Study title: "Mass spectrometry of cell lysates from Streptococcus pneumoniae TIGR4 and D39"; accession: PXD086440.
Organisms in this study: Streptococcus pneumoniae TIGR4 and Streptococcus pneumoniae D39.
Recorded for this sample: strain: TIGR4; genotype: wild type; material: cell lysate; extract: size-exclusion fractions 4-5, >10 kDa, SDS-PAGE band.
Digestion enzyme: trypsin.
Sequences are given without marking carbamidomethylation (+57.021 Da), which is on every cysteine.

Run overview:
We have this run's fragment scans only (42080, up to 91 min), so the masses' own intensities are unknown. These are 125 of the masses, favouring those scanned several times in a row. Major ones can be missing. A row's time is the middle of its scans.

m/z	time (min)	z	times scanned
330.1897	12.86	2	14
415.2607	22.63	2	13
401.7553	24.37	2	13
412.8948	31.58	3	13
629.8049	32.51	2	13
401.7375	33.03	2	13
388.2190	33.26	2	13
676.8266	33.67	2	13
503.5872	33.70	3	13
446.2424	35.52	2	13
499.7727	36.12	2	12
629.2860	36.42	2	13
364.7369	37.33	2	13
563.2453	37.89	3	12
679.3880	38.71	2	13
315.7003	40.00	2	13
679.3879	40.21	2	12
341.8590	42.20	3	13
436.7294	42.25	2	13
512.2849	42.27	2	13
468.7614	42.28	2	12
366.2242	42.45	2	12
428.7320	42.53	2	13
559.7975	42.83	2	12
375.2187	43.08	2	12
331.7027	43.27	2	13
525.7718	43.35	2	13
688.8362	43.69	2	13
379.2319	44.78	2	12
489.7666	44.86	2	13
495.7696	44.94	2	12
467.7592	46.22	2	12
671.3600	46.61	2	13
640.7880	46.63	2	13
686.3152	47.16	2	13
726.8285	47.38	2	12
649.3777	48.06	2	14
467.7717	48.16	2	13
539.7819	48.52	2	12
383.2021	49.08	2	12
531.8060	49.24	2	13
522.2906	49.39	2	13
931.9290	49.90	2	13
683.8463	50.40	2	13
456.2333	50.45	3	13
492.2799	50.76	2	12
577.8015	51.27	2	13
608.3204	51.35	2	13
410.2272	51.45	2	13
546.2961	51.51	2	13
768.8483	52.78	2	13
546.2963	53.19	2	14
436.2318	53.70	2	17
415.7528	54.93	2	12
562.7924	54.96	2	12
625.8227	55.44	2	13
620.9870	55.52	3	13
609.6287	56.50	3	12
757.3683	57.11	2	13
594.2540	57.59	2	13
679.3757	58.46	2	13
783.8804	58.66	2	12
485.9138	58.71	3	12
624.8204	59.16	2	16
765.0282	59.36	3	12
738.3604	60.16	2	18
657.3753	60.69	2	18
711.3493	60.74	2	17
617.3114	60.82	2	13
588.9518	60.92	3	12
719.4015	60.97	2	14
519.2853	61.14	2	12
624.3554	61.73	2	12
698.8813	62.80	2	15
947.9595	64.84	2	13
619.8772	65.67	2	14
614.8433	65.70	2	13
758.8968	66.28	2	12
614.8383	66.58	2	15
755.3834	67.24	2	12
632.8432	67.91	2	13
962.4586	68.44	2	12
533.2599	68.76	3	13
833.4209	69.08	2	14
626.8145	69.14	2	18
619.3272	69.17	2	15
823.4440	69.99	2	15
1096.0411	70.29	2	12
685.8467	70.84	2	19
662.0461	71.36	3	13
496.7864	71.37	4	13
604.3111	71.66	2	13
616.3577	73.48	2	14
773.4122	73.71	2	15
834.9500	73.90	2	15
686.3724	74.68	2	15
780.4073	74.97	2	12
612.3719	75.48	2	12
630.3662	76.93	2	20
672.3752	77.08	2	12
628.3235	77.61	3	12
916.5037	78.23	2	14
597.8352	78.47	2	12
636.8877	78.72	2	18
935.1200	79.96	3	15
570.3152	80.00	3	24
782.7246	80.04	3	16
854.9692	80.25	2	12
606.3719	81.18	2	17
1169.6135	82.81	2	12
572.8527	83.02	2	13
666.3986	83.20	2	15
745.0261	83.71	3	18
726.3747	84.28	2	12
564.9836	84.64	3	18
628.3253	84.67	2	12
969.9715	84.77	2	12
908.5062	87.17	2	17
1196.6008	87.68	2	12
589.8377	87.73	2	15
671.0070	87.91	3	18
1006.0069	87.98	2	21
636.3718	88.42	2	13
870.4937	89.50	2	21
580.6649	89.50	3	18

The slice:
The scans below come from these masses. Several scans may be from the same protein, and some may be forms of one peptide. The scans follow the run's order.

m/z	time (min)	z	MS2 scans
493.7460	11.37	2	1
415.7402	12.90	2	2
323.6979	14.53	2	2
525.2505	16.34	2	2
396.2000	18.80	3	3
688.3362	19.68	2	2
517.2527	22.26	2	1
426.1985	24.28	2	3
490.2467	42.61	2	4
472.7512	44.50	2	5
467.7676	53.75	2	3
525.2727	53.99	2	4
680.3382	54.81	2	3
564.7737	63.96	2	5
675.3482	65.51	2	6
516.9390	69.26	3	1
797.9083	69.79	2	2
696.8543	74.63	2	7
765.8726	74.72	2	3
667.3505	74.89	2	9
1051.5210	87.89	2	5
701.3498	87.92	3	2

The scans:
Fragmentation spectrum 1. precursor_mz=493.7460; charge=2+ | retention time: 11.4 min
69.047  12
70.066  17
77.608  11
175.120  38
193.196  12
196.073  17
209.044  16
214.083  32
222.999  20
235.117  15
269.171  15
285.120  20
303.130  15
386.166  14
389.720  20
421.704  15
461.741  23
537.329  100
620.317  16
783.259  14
First choice: GSSAM(+15.99)PHKR (90%)
Source protein: Adenylosuccinate lyase (purB, A0A0H2ZQC4)
Labelled peaks:
immonium P: 70.07
y1: 175.12
b3-H2O: 214.08
internal PH: 235.12
y4^2: 269.17
b4-H2O: 285.12
b4: 303.13
b5-CH4SO: 386.17
y4: 537.33

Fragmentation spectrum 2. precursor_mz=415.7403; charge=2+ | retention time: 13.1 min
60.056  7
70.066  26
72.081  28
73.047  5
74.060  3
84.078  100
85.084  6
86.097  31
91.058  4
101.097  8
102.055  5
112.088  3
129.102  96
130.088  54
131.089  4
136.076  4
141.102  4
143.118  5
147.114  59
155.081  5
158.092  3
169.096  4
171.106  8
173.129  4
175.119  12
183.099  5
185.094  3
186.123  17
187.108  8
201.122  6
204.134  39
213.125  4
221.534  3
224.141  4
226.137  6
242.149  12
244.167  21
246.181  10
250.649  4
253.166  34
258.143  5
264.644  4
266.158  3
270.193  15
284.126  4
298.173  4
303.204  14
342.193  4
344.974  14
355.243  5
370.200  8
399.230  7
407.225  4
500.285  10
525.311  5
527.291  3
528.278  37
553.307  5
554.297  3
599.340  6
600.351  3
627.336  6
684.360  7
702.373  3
First choice: IREEVGK (98%)
Source protein: DNA mismatch repair protein MutS (mutS, Q04I96)
Labelled peaks:
immonium V: 72.08
immonium L/I: 86.10
immonium E: 102.06
immonium R-NH3: 112.09
y1-H2O: 129.10
y1-NH3: 130.09
y1-NH3 iso1: 131.09
y1: 147.11
y2-H2O: 186.12
y2-NH3: 187.11
y2: 204.13
b2-NH3: 253.17
b4^2: 264.64
b2: 270.19
y3: 303.20
b3: 399.23
parent-NH3^2: 407.23
a4: 500.29
b4: 528.28
b5: 627.34
b6: 684.36

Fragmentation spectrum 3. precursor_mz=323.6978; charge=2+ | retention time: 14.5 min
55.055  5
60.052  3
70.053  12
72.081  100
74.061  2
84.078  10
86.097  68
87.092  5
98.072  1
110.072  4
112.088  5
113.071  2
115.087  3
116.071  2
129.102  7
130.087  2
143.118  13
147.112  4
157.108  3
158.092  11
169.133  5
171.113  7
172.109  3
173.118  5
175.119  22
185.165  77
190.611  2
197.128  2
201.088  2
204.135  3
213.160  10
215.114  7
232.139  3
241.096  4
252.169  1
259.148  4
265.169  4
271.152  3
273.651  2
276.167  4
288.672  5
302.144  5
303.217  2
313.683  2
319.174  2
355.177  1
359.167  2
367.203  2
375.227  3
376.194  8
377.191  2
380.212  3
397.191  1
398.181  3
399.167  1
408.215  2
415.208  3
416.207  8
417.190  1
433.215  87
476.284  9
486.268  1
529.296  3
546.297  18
First choice: unknown

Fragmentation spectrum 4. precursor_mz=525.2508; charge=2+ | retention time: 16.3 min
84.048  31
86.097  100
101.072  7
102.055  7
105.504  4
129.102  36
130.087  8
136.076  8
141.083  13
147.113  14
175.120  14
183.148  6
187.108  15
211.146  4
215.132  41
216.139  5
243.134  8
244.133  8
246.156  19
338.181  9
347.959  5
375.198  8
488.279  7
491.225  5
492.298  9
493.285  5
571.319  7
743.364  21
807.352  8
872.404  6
First choice: IEGDM(+15.99)LEAR (99%)
Source protein: DNA mismatch repair protein MutS (mutS, Q04I96)
Labelled peaks:
immonium L/I: 86.10
immonium E: 102.06
y1: 175.12
b2: 243.13
y2: 246.16
y3: 375.20
y4: 488.28
y5-CH4SO: 571.32
y7-CH4SO: 743.36
y7: 807.35

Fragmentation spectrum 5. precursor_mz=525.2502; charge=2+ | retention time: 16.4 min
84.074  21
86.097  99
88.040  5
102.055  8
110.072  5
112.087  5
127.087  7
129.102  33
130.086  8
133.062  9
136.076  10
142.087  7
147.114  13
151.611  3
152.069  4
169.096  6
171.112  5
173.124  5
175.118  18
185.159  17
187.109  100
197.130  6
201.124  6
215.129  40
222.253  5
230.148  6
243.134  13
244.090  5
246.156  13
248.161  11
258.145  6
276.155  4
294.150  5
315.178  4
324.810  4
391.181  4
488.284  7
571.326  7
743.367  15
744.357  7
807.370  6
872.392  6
Same precursor as scan 4 and at about the same time. Shared peaks include scan 4's b2, y1, y2, y4 and y7.
First choice: IEGDM(+15.99)LEAR (98%)
Source protein: DNA mismatch repair protein MutS (mutS, Q04I96)
Labelled peaks:
immonium L/I: 86.10
immonium D: 88.04
immonium E: 102.06
immonium R-NH3: 112.09
y1: 175.12
b2: 243.13
y2: 246.16
y4: 488.28
y7-CH4SO: 743.37
y7: 807.37

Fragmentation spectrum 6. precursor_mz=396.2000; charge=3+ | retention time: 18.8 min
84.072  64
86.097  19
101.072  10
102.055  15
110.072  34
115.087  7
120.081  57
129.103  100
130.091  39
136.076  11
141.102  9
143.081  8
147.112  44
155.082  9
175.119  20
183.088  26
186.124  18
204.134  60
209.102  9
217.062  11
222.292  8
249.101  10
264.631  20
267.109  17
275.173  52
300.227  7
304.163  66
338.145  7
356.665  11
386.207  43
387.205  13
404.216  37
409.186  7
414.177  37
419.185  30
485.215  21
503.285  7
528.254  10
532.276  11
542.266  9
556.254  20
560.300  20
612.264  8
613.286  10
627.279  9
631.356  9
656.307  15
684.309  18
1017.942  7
First choice: FEHAAAGVEAGK (99%)
Source protein: Adenylosuccinate lyase (purB, A0A0H2ZQC4)
Labelled peaks:
immonium E: 102.06
immonium H: 110.07
internal AA-CO: 115.09
immonium F: 120.08
y1-H2O: 129.10
internal AA: 143.08
y1: 147.11
y2-H2O: 186.12
y2: 204.13
internal HA: 209.10
internal EH: 267.11
y3: 275.17
y10^3: 304.16
internal EHA: 338.15
y4-H2O: 386.21
y9^2: 387.21
y4: 404.22
b3: 414.18
b4: 485.22
y5: 503.29
a5: 528.25
b5: 556.25
y6: 560.30
b6: 627.28
b7: 684.31

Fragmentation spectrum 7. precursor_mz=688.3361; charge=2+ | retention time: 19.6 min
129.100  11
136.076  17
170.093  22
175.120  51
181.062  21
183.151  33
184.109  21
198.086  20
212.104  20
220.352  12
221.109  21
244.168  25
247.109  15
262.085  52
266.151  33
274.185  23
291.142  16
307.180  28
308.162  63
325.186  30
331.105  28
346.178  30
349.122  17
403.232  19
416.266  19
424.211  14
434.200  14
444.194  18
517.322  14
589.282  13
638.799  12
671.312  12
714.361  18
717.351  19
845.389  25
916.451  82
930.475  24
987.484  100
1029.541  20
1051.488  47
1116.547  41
First choice: NPIGSENM(+15.99)TGLAR (90%)
Source protein: Adenylosuccinate lyase (purB, A0A0H2ZQC4)
Labelled peaks:
y1: 175.12
a2: 184.11
b2: 212.10
b3-H2O: 307.18
b3-NH3: 308.16
b3: 325.19
y4: 416.27
y10-CH4SO: 987.48
y10: 1051.49
Apparently also in the isolation window: NM(+15.99)SIAQQADEVR, charge 2, m/z 689.32; its peaks: b2 262.09, y3 403.23, y6 717.35, y8 916.45, y9 1029.54

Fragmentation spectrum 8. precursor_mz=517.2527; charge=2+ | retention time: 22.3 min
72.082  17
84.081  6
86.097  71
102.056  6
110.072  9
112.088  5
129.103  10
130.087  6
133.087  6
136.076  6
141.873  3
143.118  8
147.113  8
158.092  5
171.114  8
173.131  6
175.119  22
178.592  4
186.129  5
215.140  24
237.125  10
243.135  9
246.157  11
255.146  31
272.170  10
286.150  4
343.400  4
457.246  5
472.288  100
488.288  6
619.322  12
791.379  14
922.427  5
Against scan 5, the neutral mass is about 15.99 Da lighter. Recurring here: that scan's b2, y1, y2 and y4. Shifted by that mass: scan 5's y7 to 791.38.
First choice: IEGDMLEAR (99%)
Source protein: DNA mismatch repair protein MutS (mutS, Q04I96)
Labelled peaks:
immonium L/I: 86.10
immonium E: 102.06
immonium R-NH3: 112.09
y1-NH3: 158.09
y1: 175.12
a2: 215.14
b2: 243.14
y2: 246.16
y4: 488.29
y5: 619.32
y7: 791.38

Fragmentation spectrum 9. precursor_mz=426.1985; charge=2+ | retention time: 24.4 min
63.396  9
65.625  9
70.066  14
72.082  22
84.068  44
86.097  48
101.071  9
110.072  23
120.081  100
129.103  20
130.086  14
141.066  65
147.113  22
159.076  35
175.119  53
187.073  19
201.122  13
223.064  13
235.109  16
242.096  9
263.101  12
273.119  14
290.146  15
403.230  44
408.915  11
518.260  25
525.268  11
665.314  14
First choice: ADFDIDR (99%)
Source protein: Adenylosuccinate lyase (purB, A0A0H2ZQC4)
Labelled peaks:
immonium L/I: 86.10
immonium F: 120.08
a2: 159.08
y1: 175.12
b2: 187.07
internal DF-CO: 235.11
internal DF: 263.10
y2-NH3: 273.12
y2: 290.15
y3: 403.23
y4: 518.26
y5: 665.31

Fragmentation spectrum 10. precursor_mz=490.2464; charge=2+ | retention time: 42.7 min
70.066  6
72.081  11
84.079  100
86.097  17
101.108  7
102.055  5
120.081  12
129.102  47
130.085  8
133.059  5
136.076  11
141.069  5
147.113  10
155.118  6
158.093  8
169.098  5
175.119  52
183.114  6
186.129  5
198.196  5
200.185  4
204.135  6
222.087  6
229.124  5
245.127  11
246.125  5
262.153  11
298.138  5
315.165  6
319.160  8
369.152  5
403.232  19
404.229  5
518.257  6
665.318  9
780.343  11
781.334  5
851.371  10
Compared with scan 9, this peptide measures about 128.10 Da heavier. The peaks in common include that scan's y1, y3, y4 and y5. Shifted by that mass: that scan's b2 to 315.17 (b3 here).
First choice: KADFDIDR (99%)
Source protein: Adenylosuccinate lyase (purB, A0A0H2ZQC4)
Labelled peaks:
immonium L/I: 86.10
a1: 101.11
immonium F: 120.08
y1-NH3: 158.09
y1: 175.12
b2-NH3: 183.11
b3-NH3: 298.14
b3: 315.17
y3: 403.23
y4: 518.26
y5: 665.32
y6: 780.34

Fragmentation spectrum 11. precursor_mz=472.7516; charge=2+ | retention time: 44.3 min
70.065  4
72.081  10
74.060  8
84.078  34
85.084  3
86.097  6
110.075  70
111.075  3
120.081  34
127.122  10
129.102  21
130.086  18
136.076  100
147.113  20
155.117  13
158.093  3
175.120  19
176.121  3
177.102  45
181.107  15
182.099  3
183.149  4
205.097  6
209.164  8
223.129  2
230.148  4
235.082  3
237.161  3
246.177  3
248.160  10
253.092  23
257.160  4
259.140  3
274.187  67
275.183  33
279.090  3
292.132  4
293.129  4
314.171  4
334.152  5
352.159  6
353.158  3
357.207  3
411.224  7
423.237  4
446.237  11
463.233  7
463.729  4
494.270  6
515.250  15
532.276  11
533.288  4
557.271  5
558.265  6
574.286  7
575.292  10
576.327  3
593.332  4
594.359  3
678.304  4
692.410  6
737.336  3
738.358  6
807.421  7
First choice: HDVVAFTR (99%)
Source protein: Adenylosuccinate lyase (purB, A0A0H2ZQC4)
Labelled peaks:
immonium V: 72.08
immonium T: 74.06
immonium F: 120.08
y1-NH3: 158.09
y1: 175.12
y1 iso1: 176.12
b2-H2O: 235.08
b2: 253.09
y2-NH3: 259.14
b3-H2O: 334.15
b3: 352.16
y3: 423.24
y4: 494.27
y5: 593.33
y6: 692.41
y7: 807.42

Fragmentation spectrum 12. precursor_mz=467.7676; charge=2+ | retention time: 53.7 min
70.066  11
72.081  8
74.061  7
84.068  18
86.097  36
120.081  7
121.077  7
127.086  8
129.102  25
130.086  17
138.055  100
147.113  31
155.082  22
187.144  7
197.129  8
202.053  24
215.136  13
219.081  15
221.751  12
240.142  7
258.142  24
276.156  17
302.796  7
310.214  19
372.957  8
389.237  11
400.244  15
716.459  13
First choice: AM(+15.99)LTLIEK (99%)
Source protein: Adenylosuccinate lyase (purB, A0A0H2ZQC4)
Labelled peaks:
immonium T: 74.06
immonium L/I: 86.10
y1-H2O: 129.10
y1-NH3: 130.09
y1: 147.11
b2-CH4SO: 155.08
b2: 219.08
y2-H2O: 258.14
y2: 276.16
y3: 389.24
y6: 716.46

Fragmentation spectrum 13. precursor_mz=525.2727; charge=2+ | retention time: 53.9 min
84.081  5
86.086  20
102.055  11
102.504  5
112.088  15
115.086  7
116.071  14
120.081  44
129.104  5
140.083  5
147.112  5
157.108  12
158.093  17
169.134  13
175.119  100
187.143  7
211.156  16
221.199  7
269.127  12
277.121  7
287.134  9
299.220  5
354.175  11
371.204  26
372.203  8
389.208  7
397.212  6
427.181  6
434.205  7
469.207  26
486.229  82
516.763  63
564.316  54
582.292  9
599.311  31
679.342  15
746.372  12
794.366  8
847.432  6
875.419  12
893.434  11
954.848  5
First choice: RVDDIFER (99%)
Source protein: Adenylosuccinate lyase (purB, A0A0H2ZQC4)
Labelled peaks:
immonium E: 102.06
immonium R-NH3: 112.09
immonium F: 120.08
y1-H2O: 157.11
y1-NH3: 158.09
y1: 175.12
y2-NH3: 287.13
b3-NH3: 354.18
b3: 371.20
y3-NH3: 434.21
b4-NH3: 469.21
b4: 486.23
parent-NH3^2: 516.76
y4: 564.32
b5-NH3: 582.29
b5: 599.31
y5: 679.34
b6: 746.37
y6: 794.37
a7: 847.43
b7: 875.42
y7: 893.43

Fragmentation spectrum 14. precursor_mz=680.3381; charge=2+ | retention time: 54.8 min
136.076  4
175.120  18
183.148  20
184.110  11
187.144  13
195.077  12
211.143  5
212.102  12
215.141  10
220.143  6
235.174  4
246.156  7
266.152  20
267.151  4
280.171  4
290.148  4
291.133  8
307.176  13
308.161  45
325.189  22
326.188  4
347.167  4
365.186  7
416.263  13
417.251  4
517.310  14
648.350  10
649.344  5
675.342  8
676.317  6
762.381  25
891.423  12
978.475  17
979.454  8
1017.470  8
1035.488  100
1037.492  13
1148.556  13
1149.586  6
Relative to scan 7, the neutral mass is about 16.00 Da lighter. Shared peaks include scan 7's b2, b3, y1 and y4. Shifted by that mass: that scan's y10 to 1035.49.
First choice: NPIGSENMTGLAR (99%)
Source protein: Adenylosuccinate lyase (purB, A0A0H2ZQC4)
Labelled peaks:
y1: 175.12
internal PI-CO: 183.15
a2: 184.11
b2-NH3: 195.08
internal PI: 211.14
b2: 212.10
y2: 246.16
b3-H2O: 307.18
b3-NH3: 308.16
b3: 325.19
b4-NH3: 365.19
y4: 416.26
y5: 517.31
y6: 648.35
y7: 762.38
y8: 891.42
y9: 978.48
y10-H2O: 1017.47
y10: 1035.49
y11: 1148.56

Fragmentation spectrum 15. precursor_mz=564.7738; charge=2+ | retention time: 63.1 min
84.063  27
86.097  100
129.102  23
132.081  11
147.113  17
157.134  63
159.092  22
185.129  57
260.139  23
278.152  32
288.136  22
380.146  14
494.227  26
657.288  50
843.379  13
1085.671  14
First choice: LATWYSEMK (99%)
Source protein: Adenylosuccinate lyase (purB, A0A0H2ZQC4)
Labelled peaks:
immonium L/I: 86.10
y1-H2O: 129.10
y1: 147.11
a2: 157.13
immonium W: 159.09
b2: 185.13
internal TW-CO: 260.14
y2: 278.15
internal TW: 288.14
internal YSE: 380.15
y4: 494.23
y5: 657.29
y6: 843.38

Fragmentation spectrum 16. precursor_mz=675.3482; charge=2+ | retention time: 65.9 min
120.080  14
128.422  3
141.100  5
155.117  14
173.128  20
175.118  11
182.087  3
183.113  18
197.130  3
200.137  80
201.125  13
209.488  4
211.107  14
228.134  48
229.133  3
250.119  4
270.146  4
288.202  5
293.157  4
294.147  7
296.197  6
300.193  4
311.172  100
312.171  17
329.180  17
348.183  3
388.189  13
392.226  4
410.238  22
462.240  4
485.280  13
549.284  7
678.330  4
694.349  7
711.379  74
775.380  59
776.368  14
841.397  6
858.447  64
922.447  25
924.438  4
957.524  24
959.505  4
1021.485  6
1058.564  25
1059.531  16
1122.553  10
First choice: NLTVFPENM(+15.99)IR (99%)
Source protein: Adenylosuccinate lyase (purB, A0A0H2ZQC4)
Labelled peaks:
immonium F: 120.08
internal TV-CO: 173.13
y1: 175.12
internal TV-H2O: 183.11
a2: 200.14
internal TV: 201.13
b2-NH3: 211.11
b2: 228.13
y2: 288.20
b3-H2O: 311.17
b3: 329.18
y6^2: 388.19
b4-H2O: 410.24
y4-CH4SO: 485.28
y4: 549.28
y5: 678.33
y6-CH4SO: 711.38
y6: 775.38
y7-CH4SO: 858.45
y7: 922.45
y9-CH4SO: 1058.56
y9: 1122.55

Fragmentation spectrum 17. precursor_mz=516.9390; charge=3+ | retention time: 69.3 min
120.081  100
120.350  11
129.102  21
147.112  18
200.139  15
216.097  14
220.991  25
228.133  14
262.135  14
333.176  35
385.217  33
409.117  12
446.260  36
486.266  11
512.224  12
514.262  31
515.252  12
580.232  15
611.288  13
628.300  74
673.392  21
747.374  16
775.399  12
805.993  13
First choice: RDLENFTNIIADK (99%)
Source protein: Adenylosuccinate lyase (purB, A0A0H2ZQC4)
Labelled peaks:
immonium F: 120.08
y1-H2O: 129.10
y1: 147.11
internal NI-CO: 200.14
internal TN: 216.10
internal NI: 228.13
y2: 262.14
y3: 333.18
b3: 385.22
y4: 446.26
a4: 486.27
b4: 514.26
b5-NH3: 611.29
b5: 628.30
y6: 673.39

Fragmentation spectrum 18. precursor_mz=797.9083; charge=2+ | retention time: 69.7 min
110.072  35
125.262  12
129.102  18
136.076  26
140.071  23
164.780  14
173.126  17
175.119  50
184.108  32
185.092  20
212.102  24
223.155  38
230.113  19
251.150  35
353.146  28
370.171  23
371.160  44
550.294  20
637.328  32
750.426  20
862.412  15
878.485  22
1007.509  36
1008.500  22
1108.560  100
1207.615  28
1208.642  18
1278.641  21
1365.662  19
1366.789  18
First choice: QTSAVTEQISLFDR (99%)
Source protein: DNA mismatch repair protein MutS (mutS, Q04I96)
Labelled peaks:
y1: 175.12
b2-H2O: 212.10
b2: 230.11
b4-H2O: 370.17
b4-NH3: 371.16
y4: 550.29
y5: 637.33
y6: 750.43
y7: 878.49
y8: 1007.51
y9: 1108.56
y10: 1207.62

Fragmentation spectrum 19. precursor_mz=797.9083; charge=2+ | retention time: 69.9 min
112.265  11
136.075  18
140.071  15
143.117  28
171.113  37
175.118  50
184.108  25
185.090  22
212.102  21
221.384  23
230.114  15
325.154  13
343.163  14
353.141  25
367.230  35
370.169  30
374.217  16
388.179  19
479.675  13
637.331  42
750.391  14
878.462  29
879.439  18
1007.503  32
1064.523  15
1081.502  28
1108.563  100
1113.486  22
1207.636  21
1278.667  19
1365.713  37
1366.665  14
Same precursor as scan 18 and at about the same time. Shared peaks include that scan's b2, y1, y5, y8, y9 and y10.
First choice: QTSAVTEQISLFDR (99%)
Source protein: DNA mismatch repair protein MutS (mutS, Q04I96)
Labelled peaks:
internal AV-CO: 143.12
internal AV: 171.11
y1: 175.12
b2-H2O: 212.10
b2: 230.11
b4-H2O: 370.17
b4: 388.18
y5: 637.33
y7: 878.46
y8: 1007.50
y9: 1108.56
y10: 1207.64
y11: 1278.67
y12: 1365.71

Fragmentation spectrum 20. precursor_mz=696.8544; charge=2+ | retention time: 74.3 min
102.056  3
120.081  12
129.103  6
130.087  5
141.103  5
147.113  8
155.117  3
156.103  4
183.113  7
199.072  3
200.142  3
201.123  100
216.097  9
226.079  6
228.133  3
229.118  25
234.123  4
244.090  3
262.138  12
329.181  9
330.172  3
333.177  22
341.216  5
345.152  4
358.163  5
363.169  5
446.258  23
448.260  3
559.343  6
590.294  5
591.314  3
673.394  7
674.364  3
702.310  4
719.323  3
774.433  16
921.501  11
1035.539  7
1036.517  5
Relative to scan 17, the neutral mass is about 156.10 Da lighter. Shared peaks include scan 17's y1, y2, y3, y4 and y6. Shifted by that mass: scan 17's b3 to 229.12 (b2 here), b4 to 358.16 (b3 here).
First choice: DLENFTNIIADK (99%)
Source protein: Adenylosuccinate lyase (purB, A0A0H2ZQC4)
Labelled peaks:
immonium E: 102.06
immonium F: 120.08
y1-H2O: 129.10
y1-NH3: 130.09
y1: 147.11
a2: 201.12
internal TN: 216.10
internal EN-H2O: 226.08
internal NI: 228.13
b2: 229.12
internal EN: 244.09
y2: 262.14
internal TNI: 329.18
a3: 330.17
y3: 333.18
internal NII: 341.22
b3: 358.16
y4: 446.26
y5: 559.34
y6: 673.39
b6-H2O: 702.31
y7: 774.43
y8: 921.50
y9: 1035.54

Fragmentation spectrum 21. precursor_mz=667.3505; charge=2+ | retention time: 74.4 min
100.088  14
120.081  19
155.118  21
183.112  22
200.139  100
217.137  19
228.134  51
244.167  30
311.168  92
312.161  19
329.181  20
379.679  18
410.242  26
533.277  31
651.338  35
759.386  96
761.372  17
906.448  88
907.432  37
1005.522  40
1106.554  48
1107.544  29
Relative to scan 16, this peptide measures about 16.00 Da lighter. Shared peaks include scan 16's b2 and b3. Shifted by that mass: that scan's y4 to 533.28, y6 to 759.39, y7 to 906.45, y9 to 1106.55.
First choice: NLTVFPENMIR (99%)
Source protein: Adenylosuccinate lyase (purB, A0A0H2ZQC4)
Labelled peaks:
immonium F: 120.08
a2: 200.14
b2: 228.13
b3-H2O: 311.17
b3-NH3: 312.16
b3: 329.18
b4-H2O: 410.24
y4: 533.28
y6: 759.39
y7: 906.45
y8: 1005.52
y9: 1106.55

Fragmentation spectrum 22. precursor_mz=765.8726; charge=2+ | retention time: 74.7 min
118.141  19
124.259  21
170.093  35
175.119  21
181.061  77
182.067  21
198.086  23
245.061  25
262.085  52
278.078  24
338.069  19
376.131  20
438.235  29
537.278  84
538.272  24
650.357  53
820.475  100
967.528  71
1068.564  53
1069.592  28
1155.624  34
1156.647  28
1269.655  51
First choice: NM(+15.99)NSTFGLIFSQR (99%)
Source protein: Adenylosuccinate lyase (purB, A0A0H2ZQC4)
Labelled peaks:
y1: 175.12
b2-CH4SO: 198.09
b2-NH3: 245.06
b2: 262.09
b3: 376.13
y4: 537.28
y5: 650.36
y7: 820.48
y8: 967.53
y9: 1068.56
y10: 1155.62
y11: 1269.66

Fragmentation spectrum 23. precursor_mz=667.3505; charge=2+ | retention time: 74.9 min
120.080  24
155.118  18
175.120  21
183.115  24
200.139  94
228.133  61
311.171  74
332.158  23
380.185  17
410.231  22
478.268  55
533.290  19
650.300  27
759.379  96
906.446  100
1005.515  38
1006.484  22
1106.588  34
The same precursor as scan 21 and at about the same time. Recurring here: scan 21's b2, y4, y6, y7 and y8.
First choice: NLTVFPENMIR (99%)
Source protein: Adenylosuccinate lyase (purB, A0A0H2ZQC4)
Labelled peaks:
immonium F: 120.08
y1: 175.12
a2: 200.14
b2: 228.13
b3-H2O: 311.17
y4: 533.29
y6: 759.38
y7: 906.45
y8: 1005.52

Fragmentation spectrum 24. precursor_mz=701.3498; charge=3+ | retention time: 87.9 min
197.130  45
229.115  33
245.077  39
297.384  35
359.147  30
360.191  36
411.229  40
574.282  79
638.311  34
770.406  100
First choice: LTQEEIDEIFNPVYYTK (60%)
Source protein: Adenylosuccinate lyase (purB, A0A0H2ZQC4), if the peptide is right
Labelled peaks:
b2-H2O: 197.13
internal DE: 245.08
internal PVY: 360.19
y3: 411.23
y4: 574.28
y6: 770.41

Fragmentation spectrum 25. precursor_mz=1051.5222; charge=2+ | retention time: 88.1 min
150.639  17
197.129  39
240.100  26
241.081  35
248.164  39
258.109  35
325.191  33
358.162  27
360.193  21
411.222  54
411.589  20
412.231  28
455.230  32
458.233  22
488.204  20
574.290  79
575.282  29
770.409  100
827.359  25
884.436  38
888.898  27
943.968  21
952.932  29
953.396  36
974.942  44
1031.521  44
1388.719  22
First choice: LTQEEIDEIFNPVYYTK (90%)
Source protein: Adenylosuccinate lyase (purB, A0A0H2ZQC4)
Labelled peaks:
b2-H2O: 197.13
internal QE-H2O: 240.10
y2: 248.16
internal QE: 258.11
b3-H2O: 325.19
internal EID: 358.16
internal PVY: 360.19
y3: 411.22
y4: 574.29
y6: 770.41
y7: 884.44
y8: 1031.52

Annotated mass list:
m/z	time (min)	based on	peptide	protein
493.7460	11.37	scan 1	GSSAM(+15.99)PHKR	purB
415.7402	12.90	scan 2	IREEVGK	mutS
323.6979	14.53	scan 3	unassigned	-
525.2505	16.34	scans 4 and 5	IEGDM(+15.99)LEAR	mutS
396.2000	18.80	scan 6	FEHAAAGVEAGK	purB
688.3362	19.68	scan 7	NPIGSENM(+15.99)TGLAR	purB
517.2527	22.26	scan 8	IEGDMLEAR	mutS
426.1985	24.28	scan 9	ADFDIDR	purB
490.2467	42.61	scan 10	KADFDIDR	purB
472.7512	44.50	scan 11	HDVVAFTR	purB
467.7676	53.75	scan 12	AM(+15.99)LTLIEK	purB
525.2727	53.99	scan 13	RVDDIFER	purB
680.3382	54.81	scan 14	NPIGSENMTGLAR	purB
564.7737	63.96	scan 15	LATWYSEMK	purB
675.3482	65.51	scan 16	NLTVFPENM(+15.99)IR	purB
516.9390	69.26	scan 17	RDLENFTNIIADK	purB
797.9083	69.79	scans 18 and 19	QTSAVTEQISLFDR	mutS
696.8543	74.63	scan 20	DLENFTNIIADK	purB
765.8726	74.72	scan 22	NM(+15.99)NSTFGLIFSQR	purB
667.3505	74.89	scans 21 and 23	NLTVFPENMIR	purB
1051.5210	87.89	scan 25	LTQEEIDEIFNPVYYTK	purB
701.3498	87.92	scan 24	LTQEEIDEIFNPVYYTK (uncertain)	purB, if the peptide is right

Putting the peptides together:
- Scans 1, 6, 7, 9, 10, 11, 12, 13, 14, 15, 16, 17, 20, 21, 22, 23 and 25: 14 peptides of Adenylosuccinate lyase (purB, A0A0H2ZQC4). These scans cover residues 51-58, 68-75, 115-127, 154-162, 168-179, 261-282, 333-364 and 403-427 of its 432 residues. Scan 24 may belong here too.
- Scans 2, 4, 5, 8, 18 and 19: 3 peptides of DNA mismatch repair protein MutS (mutS, Q04I96). These scans cover residues 496-504, 518-524 and 797-810 of its 844 residues.